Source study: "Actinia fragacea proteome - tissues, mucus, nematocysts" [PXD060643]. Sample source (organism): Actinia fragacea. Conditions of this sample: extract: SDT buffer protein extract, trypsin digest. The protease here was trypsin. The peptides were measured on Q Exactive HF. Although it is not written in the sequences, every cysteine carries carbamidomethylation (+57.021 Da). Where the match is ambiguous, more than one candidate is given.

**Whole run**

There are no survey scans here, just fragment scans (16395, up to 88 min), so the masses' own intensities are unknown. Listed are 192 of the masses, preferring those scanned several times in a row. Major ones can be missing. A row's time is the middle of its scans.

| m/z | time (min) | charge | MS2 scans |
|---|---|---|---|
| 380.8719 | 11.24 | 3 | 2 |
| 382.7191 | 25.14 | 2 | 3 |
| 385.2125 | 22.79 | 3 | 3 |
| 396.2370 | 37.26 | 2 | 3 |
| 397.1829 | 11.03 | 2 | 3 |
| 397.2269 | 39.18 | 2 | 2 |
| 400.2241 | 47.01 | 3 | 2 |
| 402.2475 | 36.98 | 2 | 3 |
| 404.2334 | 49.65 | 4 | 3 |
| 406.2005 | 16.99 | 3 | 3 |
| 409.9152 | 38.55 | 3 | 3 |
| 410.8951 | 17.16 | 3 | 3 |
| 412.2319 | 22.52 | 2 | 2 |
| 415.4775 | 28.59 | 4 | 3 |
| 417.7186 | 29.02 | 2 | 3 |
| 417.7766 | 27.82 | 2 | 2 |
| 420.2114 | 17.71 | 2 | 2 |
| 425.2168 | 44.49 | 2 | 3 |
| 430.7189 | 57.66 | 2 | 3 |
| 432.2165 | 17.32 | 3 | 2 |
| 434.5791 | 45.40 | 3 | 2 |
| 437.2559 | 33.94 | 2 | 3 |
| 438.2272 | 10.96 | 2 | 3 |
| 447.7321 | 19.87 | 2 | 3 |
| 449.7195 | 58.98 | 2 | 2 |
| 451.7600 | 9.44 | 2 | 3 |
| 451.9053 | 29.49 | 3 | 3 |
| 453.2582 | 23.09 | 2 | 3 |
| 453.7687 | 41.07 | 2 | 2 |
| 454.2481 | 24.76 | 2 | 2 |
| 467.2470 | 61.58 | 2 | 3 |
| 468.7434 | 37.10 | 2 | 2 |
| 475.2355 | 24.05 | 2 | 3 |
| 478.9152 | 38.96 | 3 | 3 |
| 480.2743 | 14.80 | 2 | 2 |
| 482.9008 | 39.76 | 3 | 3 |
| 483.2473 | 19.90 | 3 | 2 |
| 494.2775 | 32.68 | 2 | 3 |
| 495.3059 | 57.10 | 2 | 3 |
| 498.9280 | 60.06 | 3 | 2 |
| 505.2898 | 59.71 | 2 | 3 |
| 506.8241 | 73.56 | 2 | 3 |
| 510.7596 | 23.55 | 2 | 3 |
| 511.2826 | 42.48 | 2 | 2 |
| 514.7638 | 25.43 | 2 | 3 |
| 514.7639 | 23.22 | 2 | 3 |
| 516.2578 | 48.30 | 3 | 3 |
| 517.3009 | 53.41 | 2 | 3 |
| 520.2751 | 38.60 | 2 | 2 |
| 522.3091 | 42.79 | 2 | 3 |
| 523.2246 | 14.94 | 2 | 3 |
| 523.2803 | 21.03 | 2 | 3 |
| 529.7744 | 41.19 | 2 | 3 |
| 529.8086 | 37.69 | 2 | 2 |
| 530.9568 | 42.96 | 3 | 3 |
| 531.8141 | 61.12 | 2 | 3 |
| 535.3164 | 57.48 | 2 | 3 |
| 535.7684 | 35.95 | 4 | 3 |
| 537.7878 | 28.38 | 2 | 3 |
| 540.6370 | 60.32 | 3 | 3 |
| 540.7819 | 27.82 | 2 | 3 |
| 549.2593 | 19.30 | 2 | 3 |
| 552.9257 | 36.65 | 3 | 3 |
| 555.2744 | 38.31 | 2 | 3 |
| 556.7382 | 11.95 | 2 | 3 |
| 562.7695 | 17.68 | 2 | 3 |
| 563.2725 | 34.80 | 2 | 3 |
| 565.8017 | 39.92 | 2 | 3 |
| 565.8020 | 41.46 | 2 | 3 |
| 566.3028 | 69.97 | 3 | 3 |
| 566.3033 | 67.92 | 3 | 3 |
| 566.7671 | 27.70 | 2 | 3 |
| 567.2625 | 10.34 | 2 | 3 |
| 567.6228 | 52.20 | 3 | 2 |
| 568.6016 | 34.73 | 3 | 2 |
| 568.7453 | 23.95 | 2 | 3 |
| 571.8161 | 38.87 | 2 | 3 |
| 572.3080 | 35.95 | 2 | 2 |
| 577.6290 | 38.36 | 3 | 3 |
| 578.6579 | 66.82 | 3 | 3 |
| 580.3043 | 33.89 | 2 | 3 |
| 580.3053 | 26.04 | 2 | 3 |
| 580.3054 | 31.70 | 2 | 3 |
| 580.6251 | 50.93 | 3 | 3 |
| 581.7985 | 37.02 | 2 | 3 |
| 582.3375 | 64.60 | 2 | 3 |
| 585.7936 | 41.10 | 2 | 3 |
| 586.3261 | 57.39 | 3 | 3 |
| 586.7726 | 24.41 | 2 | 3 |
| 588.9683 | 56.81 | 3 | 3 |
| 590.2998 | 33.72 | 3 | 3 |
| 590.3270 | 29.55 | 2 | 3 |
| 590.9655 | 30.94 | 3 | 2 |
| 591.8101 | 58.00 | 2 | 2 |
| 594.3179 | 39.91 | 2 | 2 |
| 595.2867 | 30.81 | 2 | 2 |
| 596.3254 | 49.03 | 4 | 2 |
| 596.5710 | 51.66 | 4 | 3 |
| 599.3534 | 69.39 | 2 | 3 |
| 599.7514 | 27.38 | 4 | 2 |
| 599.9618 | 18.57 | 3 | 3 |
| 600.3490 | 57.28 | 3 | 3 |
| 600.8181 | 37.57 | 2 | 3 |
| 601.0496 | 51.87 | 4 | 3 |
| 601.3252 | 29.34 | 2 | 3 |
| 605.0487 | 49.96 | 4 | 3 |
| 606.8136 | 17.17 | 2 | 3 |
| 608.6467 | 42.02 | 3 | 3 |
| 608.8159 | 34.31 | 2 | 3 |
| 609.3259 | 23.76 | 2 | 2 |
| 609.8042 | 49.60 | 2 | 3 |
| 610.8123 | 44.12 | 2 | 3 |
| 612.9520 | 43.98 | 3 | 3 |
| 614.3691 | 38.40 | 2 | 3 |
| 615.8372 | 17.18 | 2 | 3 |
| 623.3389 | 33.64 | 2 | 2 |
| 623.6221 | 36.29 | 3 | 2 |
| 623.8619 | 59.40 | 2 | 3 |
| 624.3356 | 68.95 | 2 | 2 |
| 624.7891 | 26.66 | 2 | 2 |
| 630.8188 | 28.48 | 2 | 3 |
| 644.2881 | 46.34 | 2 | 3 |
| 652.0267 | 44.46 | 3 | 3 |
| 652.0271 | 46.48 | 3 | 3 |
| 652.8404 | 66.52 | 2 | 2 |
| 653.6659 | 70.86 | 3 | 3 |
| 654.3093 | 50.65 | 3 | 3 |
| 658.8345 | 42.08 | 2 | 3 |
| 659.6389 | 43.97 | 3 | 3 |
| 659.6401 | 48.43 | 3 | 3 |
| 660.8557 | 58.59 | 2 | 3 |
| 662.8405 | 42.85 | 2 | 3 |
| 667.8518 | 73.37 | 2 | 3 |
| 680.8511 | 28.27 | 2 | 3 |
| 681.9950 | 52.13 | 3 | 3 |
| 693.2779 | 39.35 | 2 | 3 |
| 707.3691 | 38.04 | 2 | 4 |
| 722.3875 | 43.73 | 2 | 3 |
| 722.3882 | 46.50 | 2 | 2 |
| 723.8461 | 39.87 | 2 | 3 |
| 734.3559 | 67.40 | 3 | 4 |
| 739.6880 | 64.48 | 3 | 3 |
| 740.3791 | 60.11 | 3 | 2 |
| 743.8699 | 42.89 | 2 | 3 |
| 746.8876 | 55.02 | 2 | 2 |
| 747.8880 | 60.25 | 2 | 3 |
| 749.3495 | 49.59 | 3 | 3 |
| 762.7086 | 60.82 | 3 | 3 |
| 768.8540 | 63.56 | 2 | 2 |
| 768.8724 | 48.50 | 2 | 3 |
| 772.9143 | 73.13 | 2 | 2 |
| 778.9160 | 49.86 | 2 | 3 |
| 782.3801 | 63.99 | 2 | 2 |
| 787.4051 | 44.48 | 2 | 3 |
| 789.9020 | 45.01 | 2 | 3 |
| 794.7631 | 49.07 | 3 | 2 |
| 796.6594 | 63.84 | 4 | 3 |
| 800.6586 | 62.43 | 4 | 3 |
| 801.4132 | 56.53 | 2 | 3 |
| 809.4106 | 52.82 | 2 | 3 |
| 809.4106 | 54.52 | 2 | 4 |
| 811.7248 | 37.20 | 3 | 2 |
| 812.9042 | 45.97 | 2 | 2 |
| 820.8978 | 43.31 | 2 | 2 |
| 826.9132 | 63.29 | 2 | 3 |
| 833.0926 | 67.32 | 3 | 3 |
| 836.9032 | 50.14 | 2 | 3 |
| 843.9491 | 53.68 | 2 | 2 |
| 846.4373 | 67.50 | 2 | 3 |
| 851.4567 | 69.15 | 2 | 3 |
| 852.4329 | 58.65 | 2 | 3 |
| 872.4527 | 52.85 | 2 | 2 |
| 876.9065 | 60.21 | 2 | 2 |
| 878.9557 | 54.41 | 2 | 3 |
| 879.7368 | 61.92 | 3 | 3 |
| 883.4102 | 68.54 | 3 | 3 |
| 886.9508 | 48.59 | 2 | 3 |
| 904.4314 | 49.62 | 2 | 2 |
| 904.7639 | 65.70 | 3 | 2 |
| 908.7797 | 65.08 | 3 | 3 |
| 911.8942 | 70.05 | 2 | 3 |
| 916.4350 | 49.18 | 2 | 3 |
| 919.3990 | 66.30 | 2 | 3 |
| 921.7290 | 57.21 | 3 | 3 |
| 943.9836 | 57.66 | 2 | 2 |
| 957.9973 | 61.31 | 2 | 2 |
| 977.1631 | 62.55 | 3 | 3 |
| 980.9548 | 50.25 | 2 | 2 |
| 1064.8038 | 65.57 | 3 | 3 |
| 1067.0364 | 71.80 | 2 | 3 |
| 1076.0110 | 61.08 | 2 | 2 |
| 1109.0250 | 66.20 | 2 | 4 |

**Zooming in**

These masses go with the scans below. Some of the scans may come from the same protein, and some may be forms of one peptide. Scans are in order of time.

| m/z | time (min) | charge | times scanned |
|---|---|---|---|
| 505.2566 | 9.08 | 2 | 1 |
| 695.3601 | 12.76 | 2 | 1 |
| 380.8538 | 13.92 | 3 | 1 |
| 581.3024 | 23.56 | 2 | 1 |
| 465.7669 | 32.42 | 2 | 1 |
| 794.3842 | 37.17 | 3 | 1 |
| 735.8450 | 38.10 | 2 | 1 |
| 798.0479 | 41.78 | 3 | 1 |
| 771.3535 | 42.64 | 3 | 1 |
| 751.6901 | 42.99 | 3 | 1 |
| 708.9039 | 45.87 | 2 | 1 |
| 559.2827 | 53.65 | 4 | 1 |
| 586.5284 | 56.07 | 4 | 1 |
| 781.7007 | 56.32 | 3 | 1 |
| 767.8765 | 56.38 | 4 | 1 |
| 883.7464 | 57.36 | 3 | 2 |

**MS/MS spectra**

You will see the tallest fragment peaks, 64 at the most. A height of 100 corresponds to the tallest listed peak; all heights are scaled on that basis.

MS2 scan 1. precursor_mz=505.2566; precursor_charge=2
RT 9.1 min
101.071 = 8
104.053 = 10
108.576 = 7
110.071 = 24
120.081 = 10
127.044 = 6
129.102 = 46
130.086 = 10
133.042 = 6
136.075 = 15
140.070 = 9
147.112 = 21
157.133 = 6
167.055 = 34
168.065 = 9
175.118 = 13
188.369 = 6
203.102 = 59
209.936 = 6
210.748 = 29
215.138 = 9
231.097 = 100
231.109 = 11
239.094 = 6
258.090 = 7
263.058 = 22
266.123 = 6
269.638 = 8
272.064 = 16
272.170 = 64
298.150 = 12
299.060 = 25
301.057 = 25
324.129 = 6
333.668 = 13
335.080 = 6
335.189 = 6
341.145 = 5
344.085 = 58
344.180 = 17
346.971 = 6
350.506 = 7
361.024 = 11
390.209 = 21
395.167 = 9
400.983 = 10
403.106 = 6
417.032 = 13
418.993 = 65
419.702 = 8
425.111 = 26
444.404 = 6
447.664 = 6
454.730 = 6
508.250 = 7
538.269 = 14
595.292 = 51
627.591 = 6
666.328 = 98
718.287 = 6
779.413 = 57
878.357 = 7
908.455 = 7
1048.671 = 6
Fragment ions: 175.118 is y1 +R | 272.170 is y2 +P | 538.269 is y4 +HE | 269.638 is y4++ | 595.292 is y5 +G | 298.150 is y5++ | 666.328 is y6 +A | 333.668 is y6++ | 779.413 is y7 +I | 390.209 is y7++ | 908.455 is y8 +E | 454.730 is y8++ | 231.097 is b2 +TE | 344.180 is b3 +I | 203.102 is a2 | 266.123 is internal AGH | 324.129 is internal GHE | 395.167 is internal AGHE | 110.071 is immonium H
Top candidate: TEIAGHEPR (confidence 0.99)
Source protein: Spectrin alpha chain, non-erythrocytic 1-like (LOC116308157, A0A6P8J9G7, Actinia tenebrosa)

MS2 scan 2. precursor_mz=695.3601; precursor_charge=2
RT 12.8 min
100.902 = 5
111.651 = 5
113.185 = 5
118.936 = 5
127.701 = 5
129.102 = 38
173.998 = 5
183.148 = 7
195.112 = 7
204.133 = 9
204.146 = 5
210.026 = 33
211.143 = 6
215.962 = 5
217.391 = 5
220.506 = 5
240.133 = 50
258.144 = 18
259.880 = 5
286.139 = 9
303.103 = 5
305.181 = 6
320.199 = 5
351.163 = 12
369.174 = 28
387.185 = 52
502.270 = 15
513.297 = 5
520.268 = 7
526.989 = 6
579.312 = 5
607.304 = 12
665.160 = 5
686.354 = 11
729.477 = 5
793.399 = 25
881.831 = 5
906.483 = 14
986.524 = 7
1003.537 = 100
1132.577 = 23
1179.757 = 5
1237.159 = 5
Fragment ions: 204.133 is y2 +GK | 305.181 is y3 +T | 520.268 is y5 +TN | 607.304 is y6 +S | 793.399 is y8 +VS | 906.483 is y9 +L | 1003.537 is y10 +P | 502.270 is y10++ | 1132.577 is y11 +E | 258.144 is b2 +EK | 387.185 is b3 +E | 129.102 is y1-H2O | 240.133 is b2-H2O | 369.174 is b3-H2O | 579.312 is b5-H2O | 686.354 is precursor-H2O++ | 183.148 is internal PL-CO | 211.143 is internal PL
Top candidate: EKEPLVSSTNTGK (confidence 0.90)
Source protein: Spectrin alpha chain, non-erythrocytic 1-like (LOC116308157, A0A6P8J9G7, Actinia tenebrosa)

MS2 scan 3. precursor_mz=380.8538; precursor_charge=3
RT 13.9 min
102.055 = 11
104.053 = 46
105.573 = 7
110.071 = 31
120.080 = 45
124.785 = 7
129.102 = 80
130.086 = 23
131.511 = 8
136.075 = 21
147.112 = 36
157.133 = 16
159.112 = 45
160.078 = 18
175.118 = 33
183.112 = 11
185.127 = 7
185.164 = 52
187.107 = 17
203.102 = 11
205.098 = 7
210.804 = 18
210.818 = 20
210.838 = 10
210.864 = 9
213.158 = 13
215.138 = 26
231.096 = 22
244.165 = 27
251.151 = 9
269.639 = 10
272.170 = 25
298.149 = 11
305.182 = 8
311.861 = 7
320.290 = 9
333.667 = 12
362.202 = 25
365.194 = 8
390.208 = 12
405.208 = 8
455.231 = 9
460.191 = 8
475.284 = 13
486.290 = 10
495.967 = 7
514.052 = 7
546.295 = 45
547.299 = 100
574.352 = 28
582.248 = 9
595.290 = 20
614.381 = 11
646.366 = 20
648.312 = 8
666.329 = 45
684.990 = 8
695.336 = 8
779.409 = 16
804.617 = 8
Against scan 1, the neutral mass is about 131.04 Da heavier. Recurring here: scan 1's y2, y4++, y5, y5++, y6, y6++, y7 and y7++.
Fragment ions: 175.118 is y1 +R | 272.170 is y2 +P | 269.639 is y4++ +HE | 595.290 is y5 +G | 298.149 is y5++ | 666.329 is y6 +A | 333.667 is y6++ | 779.409 is y7 +I | 390.208 is y7++ | 648.312 is y6-H2O | 205.098 is a2 | 102.055 is immonium E | 104.053 is immonium M | 110.071 is immonium H
Top candidate: MTEIAGHEPR (confidence 0.99)
Source protein: Spectrin alpha chain, non-erythrocytic 1-like (LOC116308157, A0A6P8J9G7, Actinia tenebrosa)

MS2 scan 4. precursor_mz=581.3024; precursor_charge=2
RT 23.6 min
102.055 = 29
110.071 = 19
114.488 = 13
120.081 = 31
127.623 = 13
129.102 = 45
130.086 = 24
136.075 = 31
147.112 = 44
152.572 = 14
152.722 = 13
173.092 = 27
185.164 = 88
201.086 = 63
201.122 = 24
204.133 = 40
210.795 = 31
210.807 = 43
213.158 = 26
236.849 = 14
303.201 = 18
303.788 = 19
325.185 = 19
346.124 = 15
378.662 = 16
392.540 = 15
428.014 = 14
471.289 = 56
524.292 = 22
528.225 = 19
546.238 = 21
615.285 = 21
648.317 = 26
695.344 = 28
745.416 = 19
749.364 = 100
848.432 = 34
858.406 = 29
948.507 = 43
Fragment ions: 147.112 is y1 +K | 204.133 is y2 +G | 303.201 is y3 +V | 648.317 is y6 +SEE | 749.364 is y7 +T | 848.432 is y8 +V | 201.086 is b2 +EA | 129.102 is y1-H2O | 130.086 is y1-NH3 | 102.055 is a1 | 173.092 is a2 | 346.124 is internal SEE
Top candidate: EAIVTSEEVGK (confidence 0.99)
Source protein: Spectrin alpha chain, non-erythrocytic 1-like (LOC116308157, A0A6P8J9G7, Actinia tenebrosa)

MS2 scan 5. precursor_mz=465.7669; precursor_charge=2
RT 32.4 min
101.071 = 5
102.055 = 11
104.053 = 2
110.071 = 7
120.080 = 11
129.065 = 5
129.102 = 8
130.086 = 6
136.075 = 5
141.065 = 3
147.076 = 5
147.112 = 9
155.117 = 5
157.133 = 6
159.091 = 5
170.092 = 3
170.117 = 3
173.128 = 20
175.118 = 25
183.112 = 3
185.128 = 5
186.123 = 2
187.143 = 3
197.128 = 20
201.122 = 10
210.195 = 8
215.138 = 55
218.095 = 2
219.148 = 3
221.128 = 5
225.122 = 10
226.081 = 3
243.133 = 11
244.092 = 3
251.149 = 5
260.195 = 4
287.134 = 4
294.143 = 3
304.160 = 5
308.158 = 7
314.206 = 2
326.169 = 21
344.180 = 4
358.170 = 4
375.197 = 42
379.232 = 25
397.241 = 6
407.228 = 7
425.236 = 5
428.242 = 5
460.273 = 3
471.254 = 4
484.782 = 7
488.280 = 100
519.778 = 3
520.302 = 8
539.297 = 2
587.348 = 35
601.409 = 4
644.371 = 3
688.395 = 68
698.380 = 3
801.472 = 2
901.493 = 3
Fragment ions: 175.118 is y1 +R | 304.160 is y2 +E | 375.197 is y3 +A | 488.280 is y4 +L | 587.348 is y5 +V | 688.395 is y6 +T | 801.472 is y7 +L | 243.133 is b2 +EL | 344.180 is b3 +T | 287.134 is y2-NH3 | 358.170 is y3-NH3 | 471.254 is y4-NH3 | 225.122 is b2-H2O | 326.169 is b3-H2O | 425.236 is b4-H2O | 102.055 is a1 | 215.138 is a2 | 157.133 is internal LA-CO | 173.128 is internal TV-CO | 183.112 is internal TV-H2O | 185.128 is internal LA | 201.122 is internal TV | 314.206 is internal LTV
Top candidate: ELTVLAER (confidence 0.99)
Source protein: Spectrin alpha chain, non-erythrocytic 1-like (LOC116308157, A0A6P8J9G7, Actinia tenebrosa)

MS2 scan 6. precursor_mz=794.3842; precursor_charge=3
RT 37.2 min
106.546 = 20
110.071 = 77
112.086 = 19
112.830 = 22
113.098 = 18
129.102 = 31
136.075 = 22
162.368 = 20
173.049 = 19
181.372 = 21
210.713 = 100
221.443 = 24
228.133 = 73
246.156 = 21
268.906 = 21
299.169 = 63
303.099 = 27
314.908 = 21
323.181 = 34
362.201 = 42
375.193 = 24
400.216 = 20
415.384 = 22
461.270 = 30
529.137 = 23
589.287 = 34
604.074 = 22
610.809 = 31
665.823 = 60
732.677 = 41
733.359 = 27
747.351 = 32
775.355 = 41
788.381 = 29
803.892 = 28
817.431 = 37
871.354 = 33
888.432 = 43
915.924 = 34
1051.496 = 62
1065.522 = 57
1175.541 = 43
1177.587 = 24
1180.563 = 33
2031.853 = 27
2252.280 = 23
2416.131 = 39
Fragment ions: 246.156 is y2 +AR | 375.193 is y3 +E | 589.287 is y5 +VD | 775.355 is y7 +AD | 888.432 is y8 +L | 1051.496 is y9 +Y | 915.924 is y16++ | 732.677 is y19+++ +HLD | 323.181 is b3 +KGH | 1065.522 is b10 | 665.823 is b12++ +HQ | 747.351 is b13++ +Y | 803.892 is b14++ +L | 788.381 is precursor-H2O+++ | 400.216 is internal SLQA | 110.071 is immonium H | 112.086 is immonium R-NH3 | 136.075 is immonium Y
Top candidate: KGHLDDSLQAHQYLADVDEAR (confidence 0.90)
Source protein: Spectrin alpha chain, non-erythrocytic 1-like (LOC116308157, A0A6P8J9G7, Actinia tenebrosa)

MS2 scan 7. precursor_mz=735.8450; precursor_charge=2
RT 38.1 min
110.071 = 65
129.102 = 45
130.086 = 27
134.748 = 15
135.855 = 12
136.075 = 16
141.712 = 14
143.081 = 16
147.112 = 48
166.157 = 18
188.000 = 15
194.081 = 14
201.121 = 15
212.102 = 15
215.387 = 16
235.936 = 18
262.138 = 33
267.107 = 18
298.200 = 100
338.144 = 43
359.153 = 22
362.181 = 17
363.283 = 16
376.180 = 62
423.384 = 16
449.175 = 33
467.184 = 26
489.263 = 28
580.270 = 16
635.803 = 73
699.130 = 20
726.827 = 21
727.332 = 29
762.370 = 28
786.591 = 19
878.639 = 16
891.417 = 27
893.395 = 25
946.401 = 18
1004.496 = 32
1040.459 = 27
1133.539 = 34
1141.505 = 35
Fragment ions: 147.112 is y1 +K | 262.138 is y2 +D | 376.180 is y3 +N | 489.263 is y4 +I | 762.370 is y6 +SW | 891.417 is y7 +E | 1004.496 is y8 +L | 1133.539 is y9 +E | 635.803 is y10++ +H | 338.144 is b3 +EAH | 467.184 is b4 +E | 580.270 is b5 +L | 129.102 is y1-H2O | 130.086 is y1-NH3 | 359.153 is y3-NH3 | 449.175 is b4-H2O | 727.332 is precursor-NH3++ | 267.107 is internal HE | 110.071 is immonium H
Top candidate: EAHELESWINDK (confidence 0.99)
Source protein: Spectrin alpha chain, non-erythrocytic 1-like (LOC116308157, A0A6P8J9G7, Actinia tenebrosa)

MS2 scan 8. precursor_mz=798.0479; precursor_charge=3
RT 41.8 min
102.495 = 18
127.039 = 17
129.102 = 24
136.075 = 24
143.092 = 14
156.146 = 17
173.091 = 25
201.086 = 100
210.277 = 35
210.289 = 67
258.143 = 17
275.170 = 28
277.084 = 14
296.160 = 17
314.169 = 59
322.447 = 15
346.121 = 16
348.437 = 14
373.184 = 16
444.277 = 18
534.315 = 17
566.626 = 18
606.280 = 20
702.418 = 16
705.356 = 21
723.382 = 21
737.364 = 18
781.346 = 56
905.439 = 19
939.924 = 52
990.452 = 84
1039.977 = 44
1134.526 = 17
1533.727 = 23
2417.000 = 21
Fragment ions: 275.170 is y2 +QK | 606.280 is y5 +EAM | 705.356 is y6 +V | 1134.526 is y9 +YEH | 1533.727 is y13 | 939.924 is y16++ +SEE | 990.452 is y17++ +T | 1039.977 is y18++ +V | 201.086 is b2 +EA | 314.169 is b3 +I | 129.102 is y1-H2O | 258.143 is y2-NH3 | 296.160 is b3-H2O | 173.091 is a2 | 346.121 is internal SEE | 136.075 is immonium Y
Top candidate: EAIVTSEEVGKDYEHVEAMQK (confidence 0.90)
Source protein: Spectrin alpha chain, non-erythrocytic 1-like (LOC116308157, A0A6P8J9G7, Actinia tenebrosa)

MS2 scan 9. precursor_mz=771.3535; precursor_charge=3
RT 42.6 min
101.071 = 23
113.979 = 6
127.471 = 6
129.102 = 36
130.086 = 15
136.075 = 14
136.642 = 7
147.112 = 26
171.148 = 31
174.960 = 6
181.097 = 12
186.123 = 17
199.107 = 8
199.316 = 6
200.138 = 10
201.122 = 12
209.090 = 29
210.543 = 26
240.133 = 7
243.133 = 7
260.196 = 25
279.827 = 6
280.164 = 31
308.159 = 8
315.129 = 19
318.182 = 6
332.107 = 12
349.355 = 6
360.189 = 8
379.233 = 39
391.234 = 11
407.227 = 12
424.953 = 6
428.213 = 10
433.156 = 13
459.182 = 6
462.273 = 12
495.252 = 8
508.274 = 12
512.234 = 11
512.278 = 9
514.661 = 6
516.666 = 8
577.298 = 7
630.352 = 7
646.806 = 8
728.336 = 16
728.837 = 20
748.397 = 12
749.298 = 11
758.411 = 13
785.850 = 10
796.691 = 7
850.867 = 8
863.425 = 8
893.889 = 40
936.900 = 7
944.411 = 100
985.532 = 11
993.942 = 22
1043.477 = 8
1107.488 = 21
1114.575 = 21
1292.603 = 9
Fragment ions: 147.112 is y1 +K | 260.196 is y2 +L | 391.234 is y3 +M | 462.273 is y4 +A | 748.397 is y7 +SAQ | 863.425 is y8 +D | 1107.488 is y10 +DE | 1292.603 is y12 +GK | 646.806 is y12++ | 728.336 is y13++ +Y | 785.850 is y14++ +D | 893.889 is y16++ +SE | 944.411 is y17++ +T | 993.942 is y18++ +V | 1043.477 is y19++ +V | 129.102 is y1-H2O | 130.086 is y1-NH3 | 209.090 is b2-H2O | 308.159 is b3-H2O | 407.227 is b4-H2O | 508.274 is b5-H2O | 199.107 is a2 | 186.123 is internal GK | 201.122 is internal VT | 332.107 is internal SED | 433.156 is internal TSED | 101.071 is immonium Q | 136.075 is immonium Y | 728.837 is y13++ 13C
Top candidate: EPVVTSEDYGKDEDSAQAMLK (confidence 0.90)
Source protein: Spectrin alpha chain, non-erythrocytic 1-like (LOC116308157, A0A6P8J9G7, Actinia tenebrosa)

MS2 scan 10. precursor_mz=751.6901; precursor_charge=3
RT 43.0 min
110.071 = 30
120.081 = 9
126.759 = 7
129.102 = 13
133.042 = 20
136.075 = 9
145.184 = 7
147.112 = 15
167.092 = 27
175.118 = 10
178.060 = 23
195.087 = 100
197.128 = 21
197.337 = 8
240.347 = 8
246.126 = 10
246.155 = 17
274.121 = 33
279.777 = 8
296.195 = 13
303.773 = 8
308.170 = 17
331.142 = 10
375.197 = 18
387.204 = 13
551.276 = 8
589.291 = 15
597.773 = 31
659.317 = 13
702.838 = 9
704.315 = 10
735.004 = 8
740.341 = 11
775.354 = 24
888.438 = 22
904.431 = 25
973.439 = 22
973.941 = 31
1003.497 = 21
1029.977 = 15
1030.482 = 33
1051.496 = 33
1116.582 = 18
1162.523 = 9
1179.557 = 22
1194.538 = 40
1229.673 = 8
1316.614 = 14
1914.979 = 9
Relative to scan 6, this peptide measures about 128.08 Da lighter. The peaks in common include scan 6's y2, y3, y5, y7, y8 and y9.
Fragment ions: 175.118 is y1 +R | 246.155 is y2 +A | 375.197 is y3 +E | 589.291 is y5 +VD | 704.315 is y6 +D | 775.354 is y7 +A | 888.438 is y8 +L | 1051.496 is y9 +Y | 1179.557 is y10 +Q | 1316.614 is y11 +H | 973.439 is y17++ | 1029.977 is y18++ +L | 195.087 is b2 +GH | 308.170 is b3 +L | 1162.523 is y10-NH3 | 167.092 is a2 | 110.071 is immonium H | 136.075 is immonium Y | 973.941 is y17++ 13C | 1030.482 is y18++ 13C
Top candidate: GHLDDSLQAHQYLADVDEAR (confidence 0.99)
Source protein: Spectrin alpha chain, non-erythrocytic 1-like (LOC116308157, A0A6P8J9G7, Actinia tenebrosa)

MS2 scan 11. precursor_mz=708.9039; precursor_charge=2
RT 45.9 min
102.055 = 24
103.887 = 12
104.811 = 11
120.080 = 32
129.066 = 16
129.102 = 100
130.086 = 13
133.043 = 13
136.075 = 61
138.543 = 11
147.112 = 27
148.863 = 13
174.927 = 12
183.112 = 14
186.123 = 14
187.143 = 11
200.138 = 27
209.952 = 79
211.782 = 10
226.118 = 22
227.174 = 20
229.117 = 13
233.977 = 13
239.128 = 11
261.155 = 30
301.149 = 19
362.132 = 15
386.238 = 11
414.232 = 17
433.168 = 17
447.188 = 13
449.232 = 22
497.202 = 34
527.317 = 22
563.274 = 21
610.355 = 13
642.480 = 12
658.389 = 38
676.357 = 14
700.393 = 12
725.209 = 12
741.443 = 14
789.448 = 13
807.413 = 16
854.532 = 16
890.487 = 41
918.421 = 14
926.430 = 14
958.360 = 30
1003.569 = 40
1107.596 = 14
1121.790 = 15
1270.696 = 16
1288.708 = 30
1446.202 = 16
Fragment ions: 147.112 is y1 +K | 261.155 is y2 +N | 449.232 is y4 +ST | 563.274 is y5 +N | 676.357 is y6 +L | 789.448 is y7 +L | 890.487 is y8 +T | 1003.569 is y9 +L | 1288.708 is y12 +GDI | 186.123 is b2 +KG | 301.149 is b3 +D | 414.232 is b4 +I | 527.317 is b5 +L | 741.443 is b7 +TL | 854.532 is b8 +L | 1270.696 is b12 | 129.102 is y1-H2O | 130.086 is y1-NH3 | 610.355 is b6-H2O | 386.238 is a4 | 700.393 is precursor-NH3++
Top candidate: KGDILTLLNSTNK (confidence 0.99)
Source protein: Spectrin alpha chain, non-erythrocytic 1-like (LOC116308157, A0A6P8J9G7, Actinia tenebrosa)

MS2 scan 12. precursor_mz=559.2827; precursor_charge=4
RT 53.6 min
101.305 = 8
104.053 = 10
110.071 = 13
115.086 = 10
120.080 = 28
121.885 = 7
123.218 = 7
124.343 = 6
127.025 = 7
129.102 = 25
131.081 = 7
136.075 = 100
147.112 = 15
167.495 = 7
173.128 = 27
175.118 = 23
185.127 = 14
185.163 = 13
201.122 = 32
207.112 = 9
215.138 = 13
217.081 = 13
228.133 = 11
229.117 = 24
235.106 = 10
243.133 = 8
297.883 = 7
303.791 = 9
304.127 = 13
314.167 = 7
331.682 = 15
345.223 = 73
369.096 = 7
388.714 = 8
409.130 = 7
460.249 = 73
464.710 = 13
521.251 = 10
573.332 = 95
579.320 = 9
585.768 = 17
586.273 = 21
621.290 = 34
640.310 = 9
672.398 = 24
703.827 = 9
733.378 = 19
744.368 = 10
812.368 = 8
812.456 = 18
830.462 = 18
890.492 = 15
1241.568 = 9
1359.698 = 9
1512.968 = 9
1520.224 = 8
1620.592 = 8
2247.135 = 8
Fragment ions: 175.118 is y1 +R | 345.223 is y3 +GL | 460.249 is y4 +D | 573.332 is y5 +I | 672.398 is y6 +V | 830.462 is y8 +GT | 579.320 is b5 | 464.710 is b8++ +M[Oxidation]SD | 521.251 is b9++ +L | 585.768 is b10++ +E | 1241.568 is b11 +A | 621.290 is b11++ | 812.456 is y8-H2O | 173.128 is internal TV-CO | 185.127 is internal AI | 201.122 is internal TV | 207.112 is internal AY-CO | 215.138 is internal LE-CO | 229.117 is internal DL | 235.106 is internal AY | 243.133 is internal LE | 314.167 is internal EAI | 104.053 is immonium M | 110.071 is immonium H | 136.075 is immonium Y | 586.273 is b10++ 13C
Top candidate: KHEAIM[Oxidation]SDLEAYGTVIDGLR (confidence 0.99)
Source protein: Spectrin alpha chain, non-erythrocytic 1-like (LOC116308157, A0A6P8J9G7, Actinia tenebrosa)

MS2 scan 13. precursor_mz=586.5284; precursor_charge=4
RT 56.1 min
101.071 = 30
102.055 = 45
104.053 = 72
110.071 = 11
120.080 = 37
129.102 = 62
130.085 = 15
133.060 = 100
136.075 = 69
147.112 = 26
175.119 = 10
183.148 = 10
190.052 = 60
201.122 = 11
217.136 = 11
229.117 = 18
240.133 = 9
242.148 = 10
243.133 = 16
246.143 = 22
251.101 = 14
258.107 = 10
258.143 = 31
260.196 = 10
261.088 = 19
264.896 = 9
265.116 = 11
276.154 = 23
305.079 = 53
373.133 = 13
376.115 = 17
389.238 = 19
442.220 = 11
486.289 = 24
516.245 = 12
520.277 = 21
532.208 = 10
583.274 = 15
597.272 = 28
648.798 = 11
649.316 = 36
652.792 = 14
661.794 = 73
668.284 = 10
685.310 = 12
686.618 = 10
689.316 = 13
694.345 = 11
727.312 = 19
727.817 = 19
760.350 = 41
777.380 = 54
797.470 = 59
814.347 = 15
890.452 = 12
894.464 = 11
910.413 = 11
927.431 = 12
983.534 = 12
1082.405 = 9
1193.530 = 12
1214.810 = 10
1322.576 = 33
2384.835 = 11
Fragment ions: 147.112 is y1 +K | 276.154 is y2 +E | 389.238 is y3 +I | 520.277 is y4 +M | 649.316 is y5 +E | 777.380 is y6 +Q | 890.452 is y7 +I | 1193.530 is b9 | 597.272 is b9++ | 1322.576 is b10 +E | 661.794 is b10++ | 727.312 is b11++ +M | 129.102 is y1-H2O | 130.085 is y1-NH3 | 258.143 is y2-H2O | 760.350 is y6-NH3 | 648.798 is y10-NH3++ | 442.220 is b7-H2O++ | 652.792 is b10-H2O++ | 242.148 is internal IQ | 243.133 is internal IE | 258.107 is internal QE | 261.088 is internal EM | 265.116 is internal YT | 101.071 is immonium Q | 102.055 is immonium E | 104.053 is immonium M | 110.071 is immonium H | 136.075 is immonium Y | 727.817 is b11++ 13C
Top candidate: LKEEHYTEYEMIQEMIEK (confidence 0.98)
Source protein: Spectrin alpha chain, non-erythrocytic 1-like (LOC116308157, A0A6P8J9G7, Actinia tenebrosa)

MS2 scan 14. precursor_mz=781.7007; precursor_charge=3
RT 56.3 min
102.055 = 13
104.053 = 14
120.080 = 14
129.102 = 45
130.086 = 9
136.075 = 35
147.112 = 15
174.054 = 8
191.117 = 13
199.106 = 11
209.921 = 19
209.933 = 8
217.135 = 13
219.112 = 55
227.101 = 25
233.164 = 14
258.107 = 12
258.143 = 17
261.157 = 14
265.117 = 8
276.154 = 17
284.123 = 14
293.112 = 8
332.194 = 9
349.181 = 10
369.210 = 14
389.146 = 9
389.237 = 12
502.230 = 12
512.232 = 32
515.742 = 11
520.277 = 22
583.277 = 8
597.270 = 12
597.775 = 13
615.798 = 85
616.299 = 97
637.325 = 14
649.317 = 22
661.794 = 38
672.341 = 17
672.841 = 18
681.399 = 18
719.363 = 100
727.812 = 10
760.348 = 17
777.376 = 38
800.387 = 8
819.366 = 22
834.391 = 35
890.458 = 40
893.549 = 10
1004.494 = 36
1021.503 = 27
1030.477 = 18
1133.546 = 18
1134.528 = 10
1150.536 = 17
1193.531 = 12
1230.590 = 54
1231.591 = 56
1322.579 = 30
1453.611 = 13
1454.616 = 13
The same neutral mass as scan 13, in a different charge state and at about the same time. Shared peaks include scan 13's b10++, y1, y2, y3, y4, y5, y6 and y7.
Fragment ions: 147.112 is y1 +K | 276.154 is y2 +E | 389.237 is y3 +I | 520.277 is y4 +M | 649.317 is y5 +E | 777.376 is y6 +Q | 890.458 is y7 +I | 1021.503 is y8 +M | 1150.536 is y9 +E | 637.325 is b5 | 800.387 is b6 +Y | 1030.477 is b8 +TE | 515.742 is b8++ | 1193.531 is b9 +Y | 597.270 is b9++ | 1322.579 is b10 +E | 661.794 is b10++ | 1453.611 is b11 +M | 129.102 is y1-H2O | 130.086 is y1-NH3 | 258.143 is y2-H2O | 760.348 is y6-NH3 | 389.146 is internal QEM | 502.230 is internal EMIQ | 102.055 is immonium E | 104.053 is immonium M | 136.075 is immonium Y | 597.775 is b9++ 13C | 1454.616 is b11 13C
Top candidate: LKEEHYTEYEMIQEMIEK (confidence 0.99)
Source protein: Spectrin alpha chain, non-erythrocytic 1-like (LOC116308157, A0A6P8J9G7, Actinia tenebrosa)

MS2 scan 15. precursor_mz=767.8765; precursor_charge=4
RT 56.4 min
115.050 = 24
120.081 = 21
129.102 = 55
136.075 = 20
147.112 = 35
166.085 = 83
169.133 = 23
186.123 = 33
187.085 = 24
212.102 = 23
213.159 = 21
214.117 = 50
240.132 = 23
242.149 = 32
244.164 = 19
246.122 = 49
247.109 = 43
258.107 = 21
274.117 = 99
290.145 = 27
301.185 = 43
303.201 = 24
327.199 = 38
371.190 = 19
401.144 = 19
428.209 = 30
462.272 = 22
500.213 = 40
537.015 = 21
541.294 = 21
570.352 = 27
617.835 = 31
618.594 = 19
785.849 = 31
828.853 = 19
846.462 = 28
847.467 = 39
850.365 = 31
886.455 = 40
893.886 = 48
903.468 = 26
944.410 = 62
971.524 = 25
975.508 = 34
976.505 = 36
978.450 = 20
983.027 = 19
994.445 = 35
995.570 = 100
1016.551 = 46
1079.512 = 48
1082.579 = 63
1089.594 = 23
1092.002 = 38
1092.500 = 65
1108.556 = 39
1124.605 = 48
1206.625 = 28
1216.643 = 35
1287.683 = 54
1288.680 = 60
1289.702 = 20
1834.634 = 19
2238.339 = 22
Against scan 9, the neutral mass is about 756.44 Da heavier. Recurring here: that scan's y1, y4, y14++, y16++ and y17++.
Fragment ions: 147.112 is y1 +K | 462.272 is y4 +AML | 785.849 is y14++ | 850.365 is y15++ +E | 893.886 is y16++ +S | 944.410 is y17++ +T | 1092.002 is y20++ +PVV | 274.117 is b2 +SW | 886.455 is b7 | 1082.579 is b9 +PV | 129.102 is y1-H2O | 246.122 is a2 | 136.075 is immonium Y | 1092.500 is y20++ 13C
Top candidate: SWLLEKEPVVTSEDYGKDEDSAQAMLK (confidence 0.90)
Source protein: Spectrin alpha chain, non-erythrocytic 1-like (LOC116308157, A0A6P8J9G7, Actinia tenebrosa)

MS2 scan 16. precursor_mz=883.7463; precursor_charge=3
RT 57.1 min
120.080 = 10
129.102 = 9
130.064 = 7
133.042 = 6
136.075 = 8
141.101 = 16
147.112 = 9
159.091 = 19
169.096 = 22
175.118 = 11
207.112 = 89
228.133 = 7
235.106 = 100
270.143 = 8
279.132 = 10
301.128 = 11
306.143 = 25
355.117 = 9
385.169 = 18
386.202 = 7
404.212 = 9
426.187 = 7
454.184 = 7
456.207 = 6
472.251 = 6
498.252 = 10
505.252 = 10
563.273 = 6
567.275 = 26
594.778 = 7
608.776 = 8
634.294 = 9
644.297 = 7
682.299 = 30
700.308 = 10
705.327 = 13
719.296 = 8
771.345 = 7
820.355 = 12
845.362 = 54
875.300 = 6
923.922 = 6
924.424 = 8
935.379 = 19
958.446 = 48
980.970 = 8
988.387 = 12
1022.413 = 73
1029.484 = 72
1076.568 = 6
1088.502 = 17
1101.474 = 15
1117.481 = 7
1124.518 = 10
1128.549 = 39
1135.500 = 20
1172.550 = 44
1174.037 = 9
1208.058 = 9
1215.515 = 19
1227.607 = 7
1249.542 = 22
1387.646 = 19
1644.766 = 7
Fragment ions: 147.112 is y1 +K | 404.212 is y3 +QE | 567.275 is y4 +Y | 682.299 is y5 +D | 845.362 is y6 +Y | 958.446 is y7 +L | 1029.484 is y8 +A | 1128.549 is y9 +V | 1227.607 is y10 +V | 1387.646 is y11 +C | 923.922 is y15++ | 1088.502 is y18++ +TDI | 1172.550 is y20++ +PA | 1208.058 is y21++ +A | 235.106 is b2 +SF | 306.143 is b3 +A | 129.102 is y1-H2O | 386.202 is y3-H2O | 207.112 is a2 | 141.101 is internal AP-CO | 169.096 is internal AP | 270.143 is internal PAT | 385.169 is internal PATD | 498.252 is internal PATDI | 120.080 is immonium F | 133.042 is immonium C(cam) | 136.075 is immonium Y | 924.424 is y15++ 13C
Top candidate: SFAPATDISDKECVVALYDYQEK (confidence 0.90)
Source protein: Spectrin alpha chain, non-erythrocytic 1-like (LOC116308157, A0A6P8J9G7, Actinia tenebrosa)

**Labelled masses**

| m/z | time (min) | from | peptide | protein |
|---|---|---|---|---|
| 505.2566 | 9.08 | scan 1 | TEIAGHEPR | Spectrin alpha chain, non-erythrocytic 1-like (A0A6P8J9G7) |
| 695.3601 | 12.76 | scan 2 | EKEPLVSSTNTGK | Spectrin alpha chain, non-erythrocytic 1-like (A0A6P8J9G7) |
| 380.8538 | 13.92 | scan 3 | MTEIAGHEPR | Spectrin alpha chain, non-erythrocytic 1-like (A0A6P8J9G7) |
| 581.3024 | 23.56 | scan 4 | EAIVTSEEVGK | Spectrin alpha chain, non-erythrocytic 1-like (A0A6P8J9G7) |
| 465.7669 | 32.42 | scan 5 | ELTVLAER | Spectrin alpha chain, non-erythrocytic 1-like (A0A6P8J9G7) |
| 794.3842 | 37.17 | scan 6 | KGHLDDSLQAHQYLADVDEAR | Spectrin alpha chain, non-erythrocytic 1-like (A0A6P8J9G7) |
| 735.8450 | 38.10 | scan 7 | EAHELESWINDK | Spectrin alpha chain, non-erythrocytic 1-like (A0A6P8J9G7) |
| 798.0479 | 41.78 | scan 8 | EAIVTSEEVGKDYEHVEAMQK | Spectrin alpha chain, non-erythrocytic 1-like (A0A6P8J9G7) |
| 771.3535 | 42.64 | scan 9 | EPVVTSEDYGKDEDSAQAMLK | Spectrin alpha chain, non-erythrocytic 1-like (A0A6P8J9G7) |
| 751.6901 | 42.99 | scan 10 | GHLDDSLQAHQYLADVDEAR | Spectrin alpha chain, non-erythrocytic 1-like (A0A6P8J9G7) |
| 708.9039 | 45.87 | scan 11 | KGDILTLLNSTNK | Spectrin alpha chain, non-erythrocytic 1-like (A0A6P8J9G7) |
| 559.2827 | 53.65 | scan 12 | KHEAIM[Oxidation]SDLEAYGTVIDGLR | Spectrin alpha chain, non-erythrocytic 1-like (A0A6P8J9G7) |
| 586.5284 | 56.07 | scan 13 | LKEEHYTEYEMIQEMIEK | Spectrin alpha chain, non-erythrocytic 1-like (A0A6P8J9G7) |
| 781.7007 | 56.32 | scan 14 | LKEEHYTEYEMIQEMIEK | Spectrin alpha chain, non-erythrocytic 1-like (A0A6P8J9G7) |
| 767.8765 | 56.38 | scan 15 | SWLLEKEPVVTSEDYGKDEDSAQAMLK | Spectrin alpha chain, non-erythrocytic 1-like (A0A6P8J9G7) |
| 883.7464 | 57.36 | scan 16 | SFAPATDISDKECVVALYDYQEK | Spectrin alpha chain, non-erythrocytic 1-like (A0A6P8J9G7) |

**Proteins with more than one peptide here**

- Scans 1, 2, 3, 4, 5, 6, 7, 8, 9, 10, 11, 12, 13, 14, 15 and 16: 15 peptides of Spectrin alpha chain, non-erythrocytic 1-like (LOC116308157, A0A6P8J9G7, Actinia tenebrosa). These scans cover residues 805-817, 833-842, 886-953, 961-983, 992-1004, 1082-1114 and 1132-1157 of its 2414 residues.